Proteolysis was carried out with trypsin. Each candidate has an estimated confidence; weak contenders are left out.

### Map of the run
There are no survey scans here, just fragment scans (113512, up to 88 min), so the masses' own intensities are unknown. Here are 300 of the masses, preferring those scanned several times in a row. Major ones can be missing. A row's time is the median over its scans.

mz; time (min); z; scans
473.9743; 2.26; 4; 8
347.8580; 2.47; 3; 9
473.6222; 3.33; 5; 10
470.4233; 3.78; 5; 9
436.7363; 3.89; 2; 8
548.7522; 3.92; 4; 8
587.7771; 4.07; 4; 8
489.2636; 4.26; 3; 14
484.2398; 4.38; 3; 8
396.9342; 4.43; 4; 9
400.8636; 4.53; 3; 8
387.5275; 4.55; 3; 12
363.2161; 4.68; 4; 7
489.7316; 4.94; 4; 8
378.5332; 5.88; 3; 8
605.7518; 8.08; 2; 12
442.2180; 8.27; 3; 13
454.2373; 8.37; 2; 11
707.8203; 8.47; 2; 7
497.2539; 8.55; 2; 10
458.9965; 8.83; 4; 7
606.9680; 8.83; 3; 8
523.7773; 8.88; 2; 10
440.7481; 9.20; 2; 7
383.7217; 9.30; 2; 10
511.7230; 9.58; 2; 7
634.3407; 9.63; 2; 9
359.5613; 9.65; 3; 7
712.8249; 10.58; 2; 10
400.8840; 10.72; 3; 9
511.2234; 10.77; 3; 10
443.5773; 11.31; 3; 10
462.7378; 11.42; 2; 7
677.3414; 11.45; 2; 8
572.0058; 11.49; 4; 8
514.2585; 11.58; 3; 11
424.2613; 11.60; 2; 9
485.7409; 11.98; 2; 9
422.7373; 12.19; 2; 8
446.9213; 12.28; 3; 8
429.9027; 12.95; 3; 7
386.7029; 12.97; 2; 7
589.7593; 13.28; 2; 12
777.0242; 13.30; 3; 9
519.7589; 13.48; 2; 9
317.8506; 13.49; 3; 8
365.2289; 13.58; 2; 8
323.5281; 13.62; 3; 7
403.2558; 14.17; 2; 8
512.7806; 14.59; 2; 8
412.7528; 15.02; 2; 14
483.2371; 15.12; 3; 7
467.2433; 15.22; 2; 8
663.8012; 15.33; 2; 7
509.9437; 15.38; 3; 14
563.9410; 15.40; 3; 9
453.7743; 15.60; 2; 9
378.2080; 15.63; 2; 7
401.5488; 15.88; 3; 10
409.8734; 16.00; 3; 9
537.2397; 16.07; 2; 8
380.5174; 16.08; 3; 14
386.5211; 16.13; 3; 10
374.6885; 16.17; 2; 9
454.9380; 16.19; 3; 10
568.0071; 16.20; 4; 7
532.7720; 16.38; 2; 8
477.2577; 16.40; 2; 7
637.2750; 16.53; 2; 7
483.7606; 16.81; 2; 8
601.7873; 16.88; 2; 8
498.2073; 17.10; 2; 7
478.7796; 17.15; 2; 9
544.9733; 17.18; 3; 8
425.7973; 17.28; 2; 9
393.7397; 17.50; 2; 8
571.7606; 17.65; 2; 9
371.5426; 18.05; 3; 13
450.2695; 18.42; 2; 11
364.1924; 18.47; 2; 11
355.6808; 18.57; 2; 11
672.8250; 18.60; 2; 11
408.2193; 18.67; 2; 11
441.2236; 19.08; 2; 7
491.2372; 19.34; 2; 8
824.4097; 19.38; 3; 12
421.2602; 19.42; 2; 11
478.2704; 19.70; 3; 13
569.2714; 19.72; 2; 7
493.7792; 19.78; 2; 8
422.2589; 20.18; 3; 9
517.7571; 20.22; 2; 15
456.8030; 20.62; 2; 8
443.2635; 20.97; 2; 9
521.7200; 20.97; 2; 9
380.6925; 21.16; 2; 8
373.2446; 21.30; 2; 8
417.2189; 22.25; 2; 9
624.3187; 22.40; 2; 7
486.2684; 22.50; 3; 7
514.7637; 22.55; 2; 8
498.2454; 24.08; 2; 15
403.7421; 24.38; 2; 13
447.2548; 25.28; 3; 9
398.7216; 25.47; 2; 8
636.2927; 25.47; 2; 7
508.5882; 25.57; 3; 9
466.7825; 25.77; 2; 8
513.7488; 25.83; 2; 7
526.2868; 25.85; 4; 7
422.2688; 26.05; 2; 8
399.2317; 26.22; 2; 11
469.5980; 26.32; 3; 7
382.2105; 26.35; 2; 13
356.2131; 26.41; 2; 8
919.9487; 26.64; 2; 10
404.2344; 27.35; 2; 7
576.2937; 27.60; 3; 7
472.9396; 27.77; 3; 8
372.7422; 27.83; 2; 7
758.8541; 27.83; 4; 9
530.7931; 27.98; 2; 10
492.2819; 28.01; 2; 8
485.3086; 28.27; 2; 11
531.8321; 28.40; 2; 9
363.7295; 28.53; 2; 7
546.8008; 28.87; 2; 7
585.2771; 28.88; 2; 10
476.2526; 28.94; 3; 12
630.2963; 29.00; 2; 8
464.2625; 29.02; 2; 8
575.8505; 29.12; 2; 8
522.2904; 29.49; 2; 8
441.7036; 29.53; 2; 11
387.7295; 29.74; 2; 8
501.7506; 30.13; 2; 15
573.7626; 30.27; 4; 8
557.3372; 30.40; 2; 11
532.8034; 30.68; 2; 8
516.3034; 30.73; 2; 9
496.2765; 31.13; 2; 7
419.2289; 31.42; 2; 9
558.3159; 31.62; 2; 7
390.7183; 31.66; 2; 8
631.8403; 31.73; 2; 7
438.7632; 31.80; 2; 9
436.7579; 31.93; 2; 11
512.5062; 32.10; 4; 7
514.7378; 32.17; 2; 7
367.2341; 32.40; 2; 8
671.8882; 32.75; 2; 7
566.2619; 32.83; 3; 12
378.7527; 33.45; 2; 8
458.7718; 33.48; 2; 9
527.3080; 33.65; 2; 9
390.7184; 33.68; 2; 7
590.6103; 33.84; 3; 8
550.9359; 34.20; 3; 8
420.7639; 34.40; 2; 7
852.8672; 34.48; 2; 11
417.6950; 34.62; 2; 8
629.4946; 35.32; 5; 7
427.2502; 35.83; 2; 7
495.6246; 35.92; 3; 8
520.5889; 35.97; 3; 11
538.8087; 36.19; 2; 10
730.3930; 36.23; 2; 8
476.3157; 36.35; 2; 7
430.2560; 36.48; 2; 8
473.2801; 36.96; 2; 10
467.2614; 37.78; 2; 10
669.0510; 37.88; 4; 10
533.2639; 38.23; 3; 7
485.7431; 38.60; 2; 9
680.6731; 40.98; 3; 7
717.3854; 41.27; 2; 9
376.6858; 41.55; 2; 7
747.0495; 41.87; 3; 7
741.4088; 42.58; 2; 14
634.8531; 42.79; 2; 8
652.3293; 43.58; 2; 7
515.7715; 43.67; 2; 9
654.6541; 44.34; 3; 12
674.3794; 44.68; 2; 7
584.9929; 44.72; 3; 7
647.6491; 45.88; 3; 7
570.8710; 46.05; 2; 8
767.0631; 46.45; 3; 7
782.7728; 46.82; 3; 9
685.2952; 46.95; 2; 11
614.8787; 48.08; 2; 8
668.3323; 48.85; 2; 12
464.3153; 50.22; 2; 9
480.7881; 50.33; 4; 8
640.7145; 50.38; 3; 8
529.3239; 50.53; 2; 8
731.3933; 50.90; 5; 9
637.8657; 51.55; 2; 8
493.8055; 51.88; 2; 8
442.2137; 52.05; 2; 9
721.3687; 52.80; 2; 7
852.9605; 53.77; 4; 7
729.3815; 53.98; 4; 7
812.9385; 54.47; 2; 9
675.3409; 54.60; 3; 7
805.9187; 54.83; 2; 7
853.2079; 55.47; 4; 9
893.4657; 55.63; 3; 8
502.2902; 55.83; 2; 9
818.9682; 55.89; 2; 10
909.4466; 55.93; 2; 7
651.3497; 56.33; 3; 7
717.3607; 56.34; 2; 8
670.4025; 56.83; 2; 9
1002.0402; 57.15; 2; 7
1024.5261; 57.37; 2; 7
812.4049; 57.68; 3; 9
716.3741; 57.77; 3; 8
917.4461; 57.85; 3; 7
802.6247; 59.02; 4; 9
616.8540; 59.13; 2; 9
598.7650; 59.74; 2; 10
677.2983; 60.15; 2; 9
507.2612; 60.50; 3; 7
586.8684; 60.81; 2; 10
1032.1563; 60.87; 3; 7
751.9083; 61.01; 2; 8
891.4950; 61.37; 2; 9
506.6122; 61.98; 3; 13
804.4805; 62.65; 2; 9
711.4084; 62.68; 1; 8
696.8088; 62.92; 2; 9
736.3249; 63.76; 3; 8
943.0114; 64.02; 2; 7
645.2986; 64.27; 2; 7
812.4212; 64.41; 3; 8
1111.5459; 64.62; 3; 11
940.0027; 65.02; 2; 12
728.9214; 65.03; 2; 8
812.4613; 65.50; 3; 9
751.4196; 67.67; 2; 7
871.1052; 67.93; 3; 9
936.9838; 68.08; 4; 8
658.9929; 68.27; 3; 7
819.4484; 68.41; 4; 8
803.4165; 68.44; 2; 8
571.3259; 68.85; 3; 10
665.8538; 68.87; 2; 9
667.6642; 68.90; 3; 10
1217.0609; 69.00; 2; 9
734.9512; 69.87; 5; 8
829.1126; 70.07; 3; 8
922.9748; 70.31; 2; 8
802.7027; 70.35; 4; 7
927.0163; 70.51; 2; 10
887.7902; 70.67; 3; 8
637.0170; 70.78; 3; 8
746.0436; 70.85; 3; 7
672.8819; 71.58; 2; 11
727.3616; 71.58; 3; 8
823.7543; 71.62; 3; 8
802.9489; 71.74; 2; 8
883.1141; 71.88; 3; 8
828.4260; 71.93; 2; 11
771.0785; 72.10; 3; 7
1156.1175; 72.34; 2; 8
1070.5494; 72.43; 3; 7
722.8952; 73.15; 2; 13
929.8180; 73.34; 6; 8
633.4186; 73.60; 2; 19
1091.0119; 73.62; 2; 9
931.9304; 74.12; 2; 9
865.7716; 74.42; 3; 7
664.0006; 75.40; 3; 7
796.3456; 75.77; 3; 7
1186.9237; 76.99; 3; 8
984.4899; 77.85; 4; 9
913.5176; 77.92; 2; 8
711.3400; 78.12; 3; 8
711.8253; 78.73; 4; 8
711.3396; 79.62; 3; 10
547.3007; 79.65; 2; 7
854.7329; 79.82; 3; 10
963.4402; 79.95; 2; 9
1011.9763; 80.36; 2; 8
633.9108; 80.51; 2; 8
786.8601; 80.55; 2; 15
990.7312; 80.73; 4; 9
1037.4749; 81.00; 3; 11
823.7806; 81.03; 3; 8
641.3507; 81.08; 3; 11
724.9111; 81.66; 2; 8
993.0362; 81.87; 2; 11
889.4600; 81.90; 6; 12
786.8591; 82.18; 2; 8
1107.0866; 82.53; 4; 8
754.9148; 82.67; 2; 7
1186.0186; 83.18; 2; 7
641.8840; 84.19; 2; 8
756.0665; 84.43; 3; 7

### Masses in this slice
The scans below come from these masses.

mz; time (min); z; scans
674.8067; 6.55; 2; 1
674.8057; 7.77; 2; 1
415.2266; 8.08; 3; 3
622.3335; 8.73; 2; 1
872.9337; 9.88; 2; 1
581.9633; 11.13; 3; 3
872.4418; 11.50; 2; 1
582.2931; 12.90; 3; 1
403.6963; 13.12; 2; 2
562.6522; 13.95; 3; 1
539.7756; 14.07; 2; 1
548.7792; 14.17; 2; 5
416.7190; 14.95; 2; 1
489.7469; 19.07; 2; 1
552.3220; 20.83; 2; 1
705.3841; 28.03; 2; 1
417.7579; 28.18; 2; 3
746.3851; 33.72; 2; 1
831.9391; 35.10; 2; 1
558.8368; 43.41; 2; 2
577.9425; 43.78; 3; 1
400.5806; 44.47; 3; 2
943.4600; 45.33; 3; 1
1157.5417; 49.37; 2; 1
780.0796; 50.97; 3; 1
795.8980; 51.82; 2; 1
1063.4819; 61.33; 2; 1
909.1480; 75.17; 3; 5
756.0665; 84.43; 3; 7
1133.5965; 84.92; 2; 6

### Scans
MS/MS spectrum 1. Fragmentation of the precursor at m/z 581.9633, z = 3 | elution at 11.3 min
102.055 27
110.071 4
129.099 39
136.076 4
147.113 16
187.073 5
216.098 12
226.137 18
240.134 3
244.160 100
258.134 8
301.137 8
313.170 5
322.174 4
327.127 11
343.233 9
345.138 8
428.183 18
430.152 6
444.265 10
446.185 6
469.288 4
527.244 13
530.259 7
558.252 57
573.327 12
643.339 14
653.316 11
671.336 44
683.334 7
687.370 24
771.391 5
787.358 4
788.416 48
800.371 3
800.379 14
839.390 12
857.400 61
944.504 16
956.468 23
Proposed sequence: KGDQEIEGVTNETVPK [very high]
Explained peaks: 857.400 b8+, 558.252 b5+, 788.416 y7+, 671.336 b6+, 102.055 imm(E), 687.370 y6+, 956.468 b9+, 944.504 y9+, 147.113 y1+, 643.339 a6+, 800.379 b7+, 573.327 y5+, 216.098 internal TN, 839.390 b8-H2O+, 327.127 internal TNE-H2O, 343.233 y3+, 345.138 internal TNE, 530.259 a5+, 446.185 internal TNET, 187.073 internal EG, 771.391 y7-NH3+

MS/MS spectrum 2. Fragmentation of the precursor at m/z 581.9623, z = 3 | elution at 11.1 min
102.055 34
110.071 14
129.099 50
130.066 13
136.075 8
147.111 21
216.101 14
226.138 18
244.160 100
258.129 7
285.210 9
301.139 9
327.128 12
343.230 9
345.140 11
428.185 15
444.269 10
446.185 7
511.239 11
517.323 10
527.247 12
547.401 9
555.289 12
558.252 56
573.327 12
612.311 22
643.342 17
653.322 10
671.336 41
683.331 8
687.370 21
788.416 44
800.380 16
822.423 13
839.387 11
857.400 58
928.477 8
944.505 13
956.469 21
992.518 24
The same precursor as scan 1 and at about the same time. The peaks in common include scan 1's b8+, b9+, y1+, y3+, y5+, y6+, y7+ and y9+.
Proposed sequence: KGDQEIEGVTNETVPK [very high]
Explained peaks: 857.400 b8+, 558.252 b5+, 788.416 y7+, 671.336 b6+, 102.055 imm(E), 147.111 y1+, 687.370 y6+, 956.469 b9+, 643.342 a6+, 800.380 b7+, 944.505 y9+, 327.128 internal TNE-H2O, 573.327 y5+, 839.387 b8-H2O+, 345.140 internal TNE, 653.322 b6-H2O+, 343.230 y3+, 928.477 a9+, 446.185 internal TNET

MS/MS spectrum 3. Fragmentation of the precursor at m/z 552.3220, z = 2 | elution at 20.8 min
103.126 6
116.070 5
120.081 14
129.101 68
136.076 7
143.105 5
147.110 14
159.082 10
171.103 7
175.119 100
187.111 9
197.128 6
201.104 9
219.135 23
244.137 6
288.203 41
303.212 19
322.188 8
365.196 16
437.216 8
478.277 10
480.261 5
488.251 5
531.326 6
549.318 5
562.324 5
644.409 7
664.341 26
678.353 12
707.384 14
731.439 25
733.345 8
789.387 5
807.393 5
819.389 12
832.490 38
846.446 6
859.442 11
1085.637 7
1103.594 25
Proposed sequence: TGLTSLIDKR [very high]
Explained peaks: 175.119 y1+, 832.490 y7+, 731.439 y6+, 303.212 y2+, 644.409 y5+, 531.326 y4+

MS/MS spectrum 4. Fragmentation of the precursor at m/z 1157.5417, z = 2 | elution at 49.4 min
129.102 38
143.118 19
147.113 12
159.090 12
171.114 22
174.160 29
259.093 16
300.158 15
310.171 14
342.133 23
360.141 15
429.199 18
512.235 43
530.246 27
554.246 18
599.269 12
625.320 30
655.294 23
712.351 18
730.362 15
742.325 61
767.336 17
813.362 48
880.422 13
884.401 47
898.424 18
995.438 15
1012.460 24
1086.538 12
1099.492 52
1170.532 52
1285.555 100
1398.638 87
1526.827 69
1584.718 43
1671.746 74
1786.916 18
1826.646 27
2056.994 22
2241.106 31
Proposed sequence: AVEETISWLDASQAASTDEYK [very high]
Explained peaks: 1285.555 y12+, 1398.638 y13+, 1671.746 y15+, 742.325 y6+, 1170.532 y11+, 1099.492 y10+, 813.362 y7+, 884.401 y8+, 1584.718 y14+, 512.235 b5-H2O+, 129.102 y1-H2O+, 625.320 b6-H2O+, 530.246 b5+, 1012.460 y9+, 655.294 y5+, 171.114 b2+, 143.118 a2+, 554.246 y4+, 429.199 b4+, 898.424 b8-H2O+, 712.351 b7-H2O+, 259.093 internal EE, 360.141 internal EET, 995.438 y9-NH3+, 300.158 b3+, 730.362 b7+, 159.090 imm(W), 147.113 y1+

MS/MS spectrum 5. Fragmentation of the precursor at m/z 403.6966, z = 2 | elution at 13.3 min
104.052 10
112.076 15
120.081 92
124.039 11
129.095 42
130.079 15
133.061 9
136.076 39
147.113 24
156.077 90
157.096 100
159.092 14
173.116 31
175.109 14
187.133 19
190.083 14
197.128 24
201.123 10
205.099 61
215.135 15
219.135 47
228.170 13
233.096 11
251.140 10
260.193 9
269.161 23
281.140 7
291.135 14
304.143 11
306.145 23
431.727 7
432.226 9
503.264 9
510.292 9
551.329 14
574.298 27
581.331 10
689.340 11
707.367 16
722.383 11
Proposed sequence: TMAAYLH [very high]
Explained peaks: 156.077 y1+, 205.099 a2+, 136.076 imm(Y), 574.298 y5+, 269.161 y2+, 306.145 internal AAY, 233.096 b2+, 104.052 imm(M), 432.226 y3+, 503.264 y4+

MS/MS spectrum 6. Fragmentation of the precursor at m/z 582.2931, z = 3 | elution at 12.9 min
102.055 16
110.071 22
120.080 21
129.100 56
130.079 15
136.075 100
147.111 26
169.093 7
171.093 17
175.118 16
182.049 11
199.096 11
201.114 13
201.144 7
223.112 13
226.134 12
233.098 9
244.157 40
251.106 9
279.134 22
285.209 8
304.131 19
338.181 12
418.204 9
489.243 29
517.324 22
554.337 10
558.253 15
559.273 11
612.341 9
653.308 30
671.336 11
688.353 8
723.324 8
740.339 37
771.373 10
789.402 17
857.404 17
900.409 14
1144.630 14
Against scan 1, the neutral mass is about 0.99 Da heavier. The peaks in common include scan 1's b5+, b6+, b8+ and y1+. Shifted by that mass: that scan's y6+ to 688.353, y7+ to 789.402.
Proposed sequence: KGDQEIEGVTN[Deamidated]ETVPK [high]
Explained peaks: 147.111 y1+, 857.404 b8+, 789.402 y7+, 102.055 imm(E), 558.253 b5+, 671.336 b6+, 688.353 y6+

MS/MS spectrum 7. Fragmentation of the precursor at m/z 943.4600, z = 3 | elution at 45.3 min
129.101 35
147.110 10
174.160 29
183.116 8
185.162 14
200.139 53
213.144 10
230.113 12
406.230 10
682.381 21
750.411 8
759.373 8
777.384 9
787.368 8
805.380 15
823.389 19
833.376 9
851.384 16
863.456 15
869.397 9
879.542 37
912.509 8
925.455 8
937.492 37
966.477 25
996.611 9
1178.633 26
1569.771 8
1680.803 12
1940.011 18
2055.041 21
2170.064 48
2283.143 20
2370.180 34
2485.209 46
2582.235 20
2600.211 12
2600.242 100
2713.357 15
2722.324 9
Proposed sequence: NLDDSIDDEKLREEFAPYGTITSAK picked at isotope +1 [very high]
Explained peaks: 2600.242 y23+, 200.139 a2+, 2170.064 y19+, 2485.209 y22+, 937.492 y9+, 129.101 y1-H2O+, 2370.180 y21+, 2055.041 y18+, 2283.143 y20+, 2582.235 y23-H2O+, 1940.011 y17+, 406.230 y4+, 147.110 y1+, 1569.771 y14+

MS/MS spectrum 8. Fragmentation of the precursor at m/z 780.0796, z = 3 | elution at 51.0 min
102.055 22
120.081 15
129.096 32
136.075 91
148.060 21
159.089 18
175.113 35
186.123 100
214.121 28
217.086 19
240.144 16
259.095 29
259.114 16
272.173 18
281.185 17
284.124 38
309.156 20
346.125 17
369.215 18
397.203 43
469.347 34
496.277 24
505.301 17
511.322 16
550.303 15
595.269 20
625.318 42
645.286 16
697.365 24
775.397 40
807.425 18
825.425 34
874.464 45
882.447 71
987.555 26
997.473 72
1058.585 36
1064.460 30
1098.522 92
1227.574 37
Proposed sequence: ENQQITLGEPGIAIVSNANEIK [low]
Explained peaks: 874.464 y8+, 775.397 y7+, 1058.585 y10+, 987.555 y9+, 102.055 a1+

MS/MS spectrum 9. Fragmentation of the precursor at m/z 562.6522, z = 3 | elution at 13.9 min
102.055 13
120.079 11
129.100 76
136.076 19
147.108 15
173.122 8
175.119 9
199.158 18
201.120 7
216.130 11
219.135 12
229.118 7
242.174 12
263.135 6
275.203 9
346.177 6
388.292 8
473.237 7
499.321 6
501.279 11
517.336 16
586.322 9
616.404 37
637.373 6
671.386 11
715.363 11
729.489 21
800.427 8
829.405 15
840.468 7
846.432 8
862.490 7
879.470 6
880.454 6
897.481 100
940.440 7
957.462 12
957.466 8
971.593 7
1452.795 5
Proposed sequence: SKDQLEQQLVELKK [very high]
Explained peaks: 616.404 y5+, 729.489 y6+, 517.336 y4+, 829.405 b7+, 102.055 imm(E), 957.462 b8+, 216.130 b2+, 275.203 y2+, 388.292 y3+, 940.440 b8-NH3+, 499.321 y4-H2O+, 1452.795 y12-H2O+

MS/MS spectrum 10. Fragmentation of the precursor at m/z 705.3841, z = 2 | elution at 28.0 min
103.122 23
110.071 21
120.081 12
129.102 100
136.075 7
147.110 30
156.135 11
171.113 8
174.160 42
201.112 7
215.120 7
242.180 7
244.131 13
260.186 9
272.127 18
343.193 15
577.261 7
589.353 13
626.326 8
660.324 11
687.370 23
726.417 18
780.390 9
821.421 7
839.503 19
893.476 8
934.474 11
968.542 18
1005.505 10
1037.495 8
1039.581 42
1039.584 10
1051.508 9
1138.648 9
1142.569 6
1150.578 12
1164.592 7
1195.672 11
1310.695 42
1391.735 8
Proposed sequence: VN[Deamidated]GVAELHSELIK [very high]
Explained peaks: 129.102 y1-H2O+, 1039.581 y9+, 1310.695 y12+, 147.110 y1+, 110.071 imm(H), 839.503 y7+, 726.417 y6+, 968.542 y8+, 272.127 b3+, 589.353 y5+, 244.131 a3+, 1150.578 b11+, 1195.672 y11+, 1138.648 y10+, 171.113 internal VA, 1037.495 b10+, 821.421 b8+

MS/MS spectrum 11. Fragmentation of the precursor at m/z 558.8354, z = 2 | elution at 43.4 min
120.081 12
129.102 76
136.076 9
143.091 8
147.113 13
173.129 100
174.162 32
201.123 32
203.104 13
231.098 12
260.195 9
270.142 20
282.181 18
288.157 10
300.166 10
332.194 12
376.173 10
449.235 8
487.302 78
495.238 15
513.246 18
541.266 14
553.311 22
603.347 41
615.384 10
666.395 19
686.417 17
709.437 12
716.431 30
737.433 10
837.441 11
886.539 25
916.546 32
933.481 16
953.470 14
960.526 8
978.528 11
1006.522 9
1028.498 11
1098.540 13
Proposed sequence: SISLLGTIQGK [very high]
Explained peaks: 173.129 a2+, 129.102 y1-H2O+, 603.347 y6+, 916.546 y9+, 201.123 b2+, 716.431 y7+, 270.142 b3-H2O+, 147.113 y1+, 332.194 y3+, 288.157 b3+

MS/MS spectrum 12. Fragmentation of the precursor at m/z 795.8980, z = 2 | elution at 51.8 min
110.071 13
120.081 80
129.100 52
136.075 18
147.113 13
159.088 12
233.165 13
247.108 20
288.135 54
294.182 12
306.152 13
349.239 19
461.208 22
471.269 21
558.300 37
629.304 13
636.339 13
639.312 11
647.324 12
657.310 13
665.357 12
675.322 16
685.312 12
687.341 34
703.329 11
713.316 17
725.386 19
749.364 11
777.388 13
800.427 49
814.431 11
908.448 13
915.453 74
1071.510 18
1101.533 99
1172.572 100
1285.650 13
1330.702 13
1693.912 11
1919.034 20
Proposed sequence: GTFIAWDLESPAQR [very high]
Explained peaks: 1172.572 y10+, 1101.533 y9+, 120.081 imm(F), 915.453 y8+, 288.135 b3-H2O+, 800.427 y7+, 558.300 y5+, 687.341 y6+, 471.269 y4+, 1285.650 y11+

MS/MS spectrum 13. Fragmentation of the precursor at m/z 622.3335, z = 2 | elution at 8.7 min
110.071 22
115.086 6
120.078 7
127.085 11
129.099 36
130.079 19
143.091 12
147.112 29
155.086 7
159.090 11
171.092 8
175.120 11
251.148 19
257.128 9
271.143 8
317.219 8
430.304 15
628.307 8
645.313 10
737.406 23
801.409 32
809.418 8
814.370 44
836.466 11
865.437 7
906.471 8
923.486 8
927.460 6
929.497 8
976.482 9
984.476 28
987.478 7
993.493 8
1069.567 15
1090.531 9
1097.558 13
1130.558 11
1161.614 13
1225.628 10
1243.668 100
Proposed sequence: LNREN[Deamidated]ADIGLK [low]; or LN[Deamidated]RENADIGLK [low]
Explained peaks, assuming the first: 1243.668 precursor+, 814.370 b7+, 147.112 y1+, 984.476 b9+, 430.304 y4+, 1069.567 a10+, 1097.558 b10+, 317.219 y3+, 628.307 b5+, 927.460 b8+

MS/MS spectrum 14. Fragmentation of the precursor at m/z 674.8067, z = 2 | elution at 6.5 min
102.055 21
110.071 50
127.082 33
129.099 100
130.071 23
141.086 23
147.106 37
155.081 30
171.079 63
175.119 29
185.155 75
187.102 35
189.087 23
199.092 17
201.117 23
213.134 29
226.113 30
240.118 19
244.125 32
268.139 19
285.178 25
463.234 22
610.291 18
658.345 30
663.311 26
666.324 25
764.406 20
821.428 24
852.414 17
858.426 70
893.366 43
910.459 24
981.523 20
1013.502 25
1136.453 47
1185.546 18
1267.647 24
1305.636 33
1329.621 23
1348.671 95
Proposed sequence: VINEDDAEAMNK [high]
Explained peaks: 1136.453 y10+, 893.366 y8+, 244.125 y2-NH3+, 663.311 y6+, 463.234 y4+, 102.055 imm(E)

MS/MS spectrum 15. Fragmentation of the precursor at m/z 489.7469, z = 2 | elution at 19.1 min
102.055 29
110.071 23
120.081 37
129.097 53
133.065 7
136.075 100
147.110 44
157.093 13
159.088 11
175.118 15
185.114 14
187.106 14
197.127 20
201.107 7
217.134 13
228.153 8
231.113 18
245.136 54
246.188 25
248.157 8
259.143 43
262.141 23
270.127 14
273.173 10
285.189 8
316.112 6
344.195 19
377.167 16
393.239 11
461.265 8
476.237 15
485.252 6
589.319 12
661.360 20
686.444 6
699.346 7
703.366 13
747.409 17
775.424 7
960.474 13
Proposed sequence: QFNLVDDK [very high]
Explained peaks: 147.110 y1+, 120.081 imm(F), 262.141 y2+, 377.167 y3+, 476.237 y4+, 703.366 y6+, 589.319 y5+, 699.346 b6-H2O+, 485.252 b4-H2O+

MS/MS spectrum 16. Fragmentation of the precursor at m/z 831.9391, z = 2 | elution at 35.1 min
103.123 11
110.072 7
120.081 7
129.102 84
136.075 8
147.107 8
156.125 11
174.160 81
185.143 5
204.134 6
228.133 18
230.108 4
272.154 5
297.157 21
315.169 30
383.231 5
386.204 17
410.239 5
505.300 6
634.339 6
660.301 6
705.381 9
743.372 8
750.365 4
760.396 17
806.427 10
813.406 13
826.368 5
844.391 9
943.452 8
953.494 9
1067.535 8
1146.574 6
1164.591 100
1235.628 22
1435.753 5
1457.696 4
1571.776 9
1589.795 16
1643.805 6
Proposed sequence: INSLAPNFTAETTVGK [very high]
Explained peaks: 1164.591 y11+, 129.102 y1-H2O+, 315.169 b3+, 1235.628 y12+, 297.157 b3-H2O+, 228.133 b2+, 386.204 internal NSLA, 806.427 y8+, 705.381 y7+, 953.494 y9+, 1067.535 y10+, 120.081 imm(F), 505.300 y5+, 1146.574 y11-H2O+, 660.301 internal PNFTAE, 634.339 y6+, 204.134 y2+, 1435.753 y14+, 410.239 b4-H2O+

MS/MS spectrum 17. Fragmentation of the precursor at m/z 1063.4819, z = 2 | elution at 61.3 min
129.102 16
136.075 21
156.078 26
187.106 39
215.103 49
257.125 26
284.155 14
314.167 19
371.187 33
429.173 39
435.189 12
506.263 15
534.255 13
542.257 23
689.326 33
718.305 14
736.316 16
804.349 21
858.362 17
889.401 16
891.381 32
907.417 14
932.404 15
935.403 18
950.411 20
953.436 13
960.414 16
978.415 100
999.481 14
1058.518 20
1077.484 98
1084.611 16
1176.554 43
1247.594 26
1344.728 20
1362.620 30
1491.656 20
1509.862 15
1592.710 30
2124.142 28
Proposed sequence: DVVGYTEDAVVSSDFLGDTH [very high]
Explained peaks: 978.415 y9+, 1077.484 y10+, 215.103 b2+, 1176.554 y11+, 429.173 y4+, 187.106 a2+, 689.326 y6+, 371.187 b4+, 891.381 y8+, 1592.710 y15+, 1362.620 y13+, 257.125 y2+, 156.078 y1+, 1247.594 y12+, 542.257 y5+, 136.075 imm(Y), 804.349 y7+, 950.411 b9+, 1491.656 y14+, 314.167 b3+, 960.414 y9-H2O+, 506.263 a5+, 932.404 b9-H2O+, 534.255 b5+

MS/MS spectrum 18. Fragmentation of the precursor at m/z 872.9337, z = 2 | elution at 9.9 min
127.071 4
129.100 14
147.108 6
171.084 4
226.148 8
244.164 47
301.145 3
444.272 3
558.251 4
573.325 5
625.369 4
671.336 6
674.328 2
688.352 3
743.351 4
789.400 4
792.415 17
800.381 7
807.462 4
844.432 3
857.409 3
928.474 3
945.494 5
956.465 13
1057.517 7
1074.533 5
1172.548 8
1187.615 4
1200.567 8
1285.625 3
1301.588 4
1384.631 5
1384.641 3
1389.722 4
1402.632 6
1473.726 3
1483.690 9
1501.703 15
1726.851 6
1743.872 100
Same neutral mass as scan 6, at another charge, but 3 min earlier. The peaks in common include scan 6's b5+, b6+, b8+, y6+ and y7+.
Proposed sequence: KGDQEIEGVTN[Deamidated]ETVPK [very high]
Explained peaks: 244.164 y2+, 1501.703 b14+, 956.465 b9+, 1483.690 b14-H2O+, 1172.548 b11+, 1057.517 b10+, 800.381 b7+, 671.336 b6+, 1402.632 b13+, 1384.631 b13-H2O+, 1074.533 y10+, 945.494 y9+, 573.325 y5+, 1301.588 b12+, 558.251 b5+, 1187.615 y11+, 789.400 y7+, 857.409 b8+, 688.352 y6+, 928.474 a9+

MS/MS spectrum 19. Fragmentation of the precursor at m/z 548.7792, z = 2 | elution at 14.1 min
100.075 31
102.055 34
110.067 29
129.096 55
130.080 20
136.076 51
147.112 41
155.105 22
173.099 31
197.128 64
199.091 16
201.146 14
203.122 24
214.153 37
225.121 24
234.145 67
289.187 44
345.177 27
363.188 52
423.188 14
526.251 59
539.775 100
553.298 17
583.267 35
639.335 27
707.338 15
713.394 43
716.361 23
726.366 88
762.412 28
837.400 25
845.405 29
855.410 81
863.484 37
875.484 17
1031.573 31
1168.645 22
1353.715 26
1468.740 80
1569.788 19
Proposed sequence: QLESLYESK [very high]
Explained peaks: 539.775 precursor-H2O++, 726.366 y6+, 855.410 y7+, 234.145 y2+, 526.251 y4+, 363.188 y3+, 136.076 imm(Y), 147.112 y1+, 214.153 a2+, 102.055 imm(E), 845.405 b7-H2O+, 639.335 y5+, 345.177 y3-H2O+, 837.400 y7-H2O+, 225.121 b2-NH3+, 716.361 b6-H2O+, 553.298 b5-H2O+

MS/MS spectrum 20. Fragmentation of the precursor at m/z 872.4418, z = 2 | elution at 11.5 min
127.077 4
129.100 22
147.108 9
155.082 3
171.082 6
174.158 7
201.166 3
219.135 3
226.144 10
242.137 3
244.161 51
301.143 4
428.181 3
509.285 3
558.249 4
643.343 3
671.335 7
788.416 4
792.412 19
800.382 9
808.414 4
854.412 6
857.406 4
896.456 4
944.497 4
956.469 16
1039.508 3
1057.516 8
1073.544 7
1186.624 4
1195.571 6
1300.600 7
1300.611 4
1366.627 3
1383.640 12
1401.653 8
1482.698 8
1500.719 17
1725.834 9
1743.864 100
Same neutral mass as scan 1, in a different charge state and at about the same time. The peaks in common include that scan's b5+, b6+, b7+, b8+, b9+, y7+ and y9+.
Proposed sequence: KGDQEIEGVTNETVPK [very high]
Explained peaks: 1743.864 precursor+, 244.161 y2+, 1500.719 b14+, 956.469 b9+, 1383.640 b13-H2O+, 800.382 b7+, 1482.698 b14-H2O+, 1057.516 b10+, 1401.653 b13+, 671.335 b6+, 1300.600 b12+, 1073.544 y10+, 558.249 b5+, 1186.624 y11+, 857.406 b8+, 788.416 y7+, 944.497 y9+, 643.343 a6+, 1039.508 b10-H2O+

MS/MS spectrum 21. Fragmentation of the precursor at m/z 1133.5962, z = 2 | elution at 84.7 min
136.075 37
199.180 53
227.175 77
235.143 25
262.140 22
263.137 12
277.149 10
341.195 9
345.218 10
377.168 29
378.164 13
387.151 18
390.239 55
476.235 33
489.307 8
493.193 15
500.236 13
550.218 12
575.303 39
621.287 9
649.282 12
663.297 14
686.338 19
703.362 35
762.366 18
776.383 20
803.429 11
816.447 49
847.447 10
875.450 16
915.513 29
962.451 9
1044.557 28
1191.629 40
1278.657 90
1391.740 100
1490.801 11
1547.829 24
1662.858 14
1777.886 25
Proposed sequence: IIYVDDGVLSFEVLQVVDDK [very high]
Explained peaks: 1391.740 y12+, 1278.657 y11+, 227.175 b2+, 390.239 b3+, 199.180 a2+, 816.447 y7+, 1191.629 y10+, 575.303 y5+, 136.075 imm(Y), 703.362 y6+, 476.235 y4+, 915.513 y8+, 377.168 y3+, 1044.557 y9+, 235.143 internal YV-CO, 1777.886 y16+, 1547.829 y14+, 262.140 y2+, 776.383 b7+, 686.338 y6-NH3+, 387.151 internal VDDG, 875.450 b8+, 493.193 internal YVDD, 1662.858 y15+, 378.164 internal YVD, 263.137 internal YV, 1490.801 y13+, 489.307 b4+

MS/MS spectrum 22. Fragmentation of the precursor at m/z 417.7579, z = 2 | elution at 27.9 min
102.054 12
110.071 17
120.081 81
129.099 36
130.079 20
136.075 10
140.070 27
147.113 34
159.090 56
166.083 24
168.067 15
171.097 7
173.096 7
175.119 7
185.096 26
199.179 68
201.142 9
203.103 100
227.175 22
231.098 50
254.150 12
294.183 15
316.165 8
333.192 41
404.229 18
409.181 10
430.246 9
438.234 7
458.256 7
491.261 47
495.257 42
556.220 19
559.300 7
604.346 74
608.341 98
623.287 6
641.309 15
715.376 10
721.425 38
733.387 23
Proposed sequence: ILLGGSFK [very high]
Explained peaks: 608.341 y6+, 120.081 imm(F), 199.179 a2+, 495.257 y5+, 721.425 y7+, 147.113 y1+, 227.175 b2+, 294.183 y2+, 438.234 y4+

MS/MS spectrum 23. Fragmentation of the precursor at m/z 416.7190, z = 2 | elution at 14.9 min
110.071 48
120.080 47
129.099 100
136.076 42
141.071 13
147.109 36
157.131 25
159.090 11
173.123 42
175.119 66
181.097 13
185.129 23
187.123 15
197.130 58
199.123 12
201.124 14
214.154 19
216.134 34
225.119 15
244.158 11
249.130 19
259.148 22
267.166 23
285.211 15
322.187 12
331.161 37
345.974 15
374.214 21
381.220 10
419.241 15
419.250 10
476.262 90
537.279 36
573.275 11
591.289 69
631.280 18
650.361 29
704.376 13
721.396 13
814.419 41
Proposed sequence: QLDGPFR [very high]
Explained peaks: 476.262 y4+, 591.289 y5+, 175.119 y1+, 120.080 imm(F), 214.154 a2+, 419.241 y3+, 704.376 y6+, 322.187 y2+, 573.275 y5-H2O+

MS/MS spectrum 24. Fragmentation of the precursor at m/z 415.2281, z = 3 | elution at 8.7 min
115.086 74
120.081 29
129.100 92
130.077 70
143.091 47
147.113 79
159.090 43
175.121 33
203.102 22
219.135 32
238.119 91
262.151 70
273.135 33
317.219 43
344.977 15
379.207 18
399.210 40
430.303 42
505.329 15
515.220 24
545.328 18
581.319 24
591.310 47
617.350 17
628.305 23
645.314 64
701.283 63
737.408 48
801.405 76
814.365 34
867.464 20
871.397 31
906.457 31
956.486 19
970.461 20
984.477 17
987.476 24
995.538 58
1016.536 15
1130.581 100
Proposed sequence: LNREN[Deamidated]ADIGLK [low]; or LN[Deamidated]RENADIGLK [low]
Explained peaks, assuming the first: 1130.581 y10+, 147.113 y1+, 317.219 y3+, 430.303 y4+, 814.365 b7+, 515.220 internal NREN[Deamidated], 628.305 b5+, 956.486 a9+, 545.328 y5+, 984.477 b9+, 1016.536 y9+

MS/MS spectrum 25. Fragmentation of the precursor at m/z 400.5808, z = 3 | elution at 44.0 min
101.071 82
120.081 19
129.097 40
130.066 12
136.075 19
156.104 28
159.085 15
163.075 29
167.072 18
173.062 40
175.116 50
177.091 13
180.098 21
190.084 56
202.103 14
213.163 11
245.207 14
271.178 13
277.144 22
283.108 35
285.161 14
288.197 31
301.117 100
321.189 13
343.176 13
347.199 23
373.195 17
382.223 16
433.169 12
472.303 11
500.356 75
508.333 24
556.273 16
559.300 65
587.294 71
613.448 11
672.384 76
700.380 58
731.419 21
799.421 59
Proposed sequence: AN[Deamidated]RPFLVLIR [moderate]
Explained peaks: 672.384 a6+, 500.356 y4+, 587.294 b5+, 559.300 a5+, 700.380 b6+, 175.116 y1+, 120.081 imm(F), 271.178 y2-NH3+, 343.176 b3+, 613.448 y5+

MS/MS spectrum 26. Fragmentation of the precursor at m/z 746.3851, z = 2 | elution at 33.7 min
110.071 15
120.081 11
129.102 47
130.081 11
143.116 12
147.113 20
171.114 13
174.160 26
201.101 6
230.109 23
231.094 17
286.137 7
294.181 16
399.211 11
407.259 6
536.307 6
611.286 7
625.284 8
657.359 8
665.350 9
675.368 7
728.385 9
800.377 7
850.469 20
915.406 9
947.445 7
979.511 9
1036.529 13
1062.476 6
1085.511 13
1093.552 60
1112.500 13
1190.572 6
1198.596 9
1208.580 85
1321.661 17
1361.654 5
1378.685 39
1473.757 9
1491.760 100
Proposed sequence: LGIDGGEGKEELFK [very high]
Explained peaks: 1491.760 precursor+, 1208.580 y11+, 1093.552 y10+, 129.102 y1-H2O+, 1378.685 y13+, 850.469 y7+, 147.113 y1+, 1321.661 y12+, 294.181 y2+, 171.114 b2+, 1036.529 y9+, 1085.511 b11+, 143.116 a2+, 120.081 imm(F), 1198.596 b12+, 979.511 y8+, 665.350 y5+, 286.137 internal GID, 1190.572 y11-H2O+, 536.307 y4+, 1361.654 y13-NH3+

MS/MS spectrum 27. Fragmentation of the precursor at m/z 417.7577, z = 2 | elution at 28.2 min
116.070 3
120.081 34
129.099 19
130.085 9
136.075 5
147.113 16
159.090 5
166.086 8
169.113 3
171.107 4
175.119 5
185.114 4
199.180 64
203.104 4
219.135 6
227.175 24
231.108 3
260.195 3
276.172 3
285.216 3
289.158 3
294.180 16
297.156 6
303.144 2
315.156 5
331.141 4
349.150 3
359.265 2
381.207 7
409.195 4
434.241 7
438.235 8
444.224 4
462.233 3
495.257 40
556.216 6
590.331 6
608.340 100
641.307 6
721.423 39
Same precursor as scan 22 and at about the same time. Shared peaks include that scan's b2+, y1+, y2+, y4+, y5+, y6+ and y7+.
Proposed sequence: ILLGGSFK [very high]
Explained peaks: 608.340 y6+, 199.180 a2+, 495.257 y5+, 721.423 y7+, 120.081 imm(F), 227.175 b2+, 147.113 y1+, 294.180 y2+, 130.085 y1-NH3+, 438.235 y4+, 590.331 y6-H2O+, 349.150 internal GGSF, 276.172 y2-H2O+

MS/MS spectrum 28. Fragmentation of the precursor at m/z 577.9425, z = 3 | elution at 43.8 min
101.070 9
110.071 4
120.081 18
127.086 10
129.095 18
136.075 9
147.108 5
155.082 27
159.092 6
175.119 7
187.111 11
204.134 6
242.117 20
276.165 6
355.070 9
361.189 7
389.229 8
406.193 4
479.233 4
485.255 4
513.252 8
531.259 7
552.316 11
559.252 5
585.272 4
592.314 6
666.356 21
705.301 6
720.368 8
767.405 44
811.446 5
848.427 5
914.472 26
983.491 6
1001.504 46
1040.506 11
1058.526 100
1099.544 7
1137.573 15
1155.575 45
Proposed sequence: not identified

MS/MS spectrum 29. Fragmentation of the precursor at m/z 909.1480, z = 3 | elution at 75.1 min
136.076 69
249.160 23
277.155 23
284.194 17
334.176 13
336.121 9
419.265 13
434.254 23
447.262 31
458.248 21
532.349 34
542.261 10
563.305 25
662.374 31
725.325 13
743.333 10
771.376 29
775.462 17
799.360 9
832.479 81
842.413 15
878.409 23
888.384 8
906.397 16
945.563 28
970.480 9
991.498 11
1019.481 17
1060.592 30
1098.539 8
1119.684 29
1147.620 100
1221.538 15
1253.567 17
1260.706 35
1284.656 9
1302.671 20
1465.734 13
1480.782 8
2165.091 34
Proposed sequence: LYLGLPGSATGAGSGYISDLGLVESTVK [high]
Explained peaks: 1147.620 y11+, 832.479 y8+, 136.076 imm(Y), 1260.706 y12+, 447.262 b4+, 662.374 y6+, 1060.592 y10+, 945.563 y9+, 563.305 y5+, 277.155 b2+, 249.160 a2+, 1302.671 b15+, 775.462 y7+, 334.176 internal YLG, 419.265 a4+, 1465.734 b16+, 1284.656 b15-H2O+, 1480.782 y14+

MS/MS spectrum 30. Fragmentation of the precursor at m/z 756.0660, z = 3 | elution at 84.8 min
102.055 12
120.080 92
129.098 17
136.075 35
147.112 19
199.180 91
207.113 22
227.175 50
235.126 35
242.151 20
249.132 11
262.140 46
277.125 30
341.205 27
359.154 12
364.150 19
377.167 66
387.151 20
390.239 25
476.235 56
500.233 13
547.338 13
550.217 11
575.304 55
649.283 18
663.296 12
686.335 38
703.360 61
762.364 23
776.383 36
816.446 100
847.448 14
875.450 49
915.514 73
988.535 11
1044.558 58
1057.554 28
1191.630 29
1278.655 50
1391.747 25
Same neutral mass as scan 21, in a different charge state and at about the same time. Recurring here: scan 21's y5+, y6+, y7+, y8+, y9+, y10+, y11+ and y12+.
Proposed sequence: IIYVDDGVLSFEVLQVVDDK [very high]
Explained peaks: 816.446 y7+, 120.080 imm(F), 199.180 a2+, 915.514 y8+, 377.167 y3+, 703.360 y6+, 1044.558 y9+, 476.235 y4+, 575.304 y5+, 1278.655 y11+, 227.175 b2+, 875.450 b8+, 262.140 y2+, 686.335 y6-NH3+, 776.383 b7+, 136.075 imm(Y), 1191.630 y10+, 1057.554 b10-H2O+, 390.239 b3+, 1391.747 y12+, 387.151 internal VDDG, 242.151 internal LQ, 147.112 y1+, 364.150 internal SFE, 102.055 imm(E), 359.154 y3-H2O+, 988.535 b9+

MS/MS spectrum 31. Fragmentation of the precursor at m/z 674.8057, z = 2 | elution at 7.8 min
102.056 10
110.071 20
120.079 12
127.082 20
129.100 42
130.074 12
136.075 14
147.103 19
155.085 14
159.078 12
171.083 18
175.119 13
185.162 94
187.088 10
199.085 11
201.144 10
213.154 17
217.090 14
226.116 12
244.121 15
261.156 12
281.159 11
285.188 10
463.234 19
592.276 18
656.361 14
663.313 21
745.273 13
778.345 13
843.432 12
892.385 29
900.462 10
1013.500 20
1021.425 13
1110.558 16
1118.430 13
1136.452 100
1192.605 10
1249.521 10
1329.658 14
The same precursor as scan 14. The peaks in common include scan 14's y4+, y6+ and y10+.
Proposed sequence: VINEDDAEAMNK [very high]
Explained peaks: 1136.452 y10+, 185.162 a2+, 663.313 y6+, 463.234 y4+, 592.276 y5+, 778.345 y7+, 1118.430 y10-H2O+, 261.156 y2+, 102.056 imm(E), 1249.521 y11+

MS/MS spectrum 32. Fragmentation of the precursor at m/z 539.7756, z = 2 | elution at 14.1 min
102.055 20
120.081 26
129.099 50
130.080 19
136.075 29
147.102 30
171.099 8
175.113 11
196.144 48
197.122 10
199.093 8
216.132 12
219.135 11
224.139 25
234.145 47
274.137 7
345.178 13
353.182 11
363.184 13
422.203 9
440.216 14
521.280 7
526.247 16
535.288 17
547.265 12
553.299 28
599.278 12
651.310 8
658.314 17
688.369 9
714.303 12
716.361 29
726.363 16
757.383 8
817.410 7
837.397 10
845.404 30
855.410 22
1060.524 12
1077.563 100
Proposed sequence: unknown

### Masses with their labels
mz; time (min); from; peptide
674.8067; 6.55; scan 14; VINEDDAEAMNK
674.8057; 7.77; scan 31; VINEDDAEAMNK
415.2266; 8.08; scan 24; LNREN[Deamidated]ADIGLK (site uncertain)
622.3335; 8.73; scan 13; LNREN[Deamidated]ADIGLK (site uncertain)
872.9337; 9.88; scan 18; KGDQEIEGVTN[Deamidated]ETVPK
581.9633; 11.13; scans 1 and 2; KGDQEIEGVTNETVPK
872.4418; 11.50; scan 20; KGDQEIEGVTNETVPK
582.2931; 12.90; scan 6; KGDQEIEGVTN[Deamidated]ETVPK
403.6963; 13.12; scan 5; TMAAYLH
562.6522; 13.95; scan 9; SKDQLEQQLVELKK
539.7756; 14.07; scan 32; unassigned
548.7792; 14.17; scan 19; QLESLYESK
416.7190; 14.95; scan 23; QLDGPFR
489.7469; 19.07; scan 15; QFNLVDDK
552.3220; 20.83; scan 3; TGLTSLIDKR
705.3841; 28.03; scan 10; VN[Deamidated]GVAELHSELIK
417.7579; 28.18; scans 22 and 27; ILLGGSFK
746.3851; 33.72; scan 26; LGIDGGEGKEELFK
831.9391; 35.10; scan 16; INSLAPNFTAETTVGK
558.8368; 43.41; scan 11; SISLLGTIQGK
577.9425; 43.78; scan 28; unassigned
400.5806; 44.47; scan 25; AN[Deamidated]RPFLVLIR (uncertain)
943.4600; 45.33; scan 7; NLDDSIDDEKLREEFAPYGTITSAK picked at isotope +1
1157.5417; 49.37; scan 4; AVEETISWLDASQAASTDEYK
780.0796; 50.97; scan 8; ENQQITLGEPGIAIVSNANEIK (uncertain)
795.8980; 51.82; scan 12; GTFIAWDLESPAQR
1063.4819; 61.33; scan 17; DVVGYTEDAVVSSDFLGDTH
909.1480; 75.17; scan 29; LYLGLPGSATGAGSGYISDLGLVESTVK
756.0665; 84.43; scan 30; IIYVDDGVLSFEVLQVVDDK
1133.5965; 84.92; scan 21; IIYVDDGVLSFEVLQVVDDK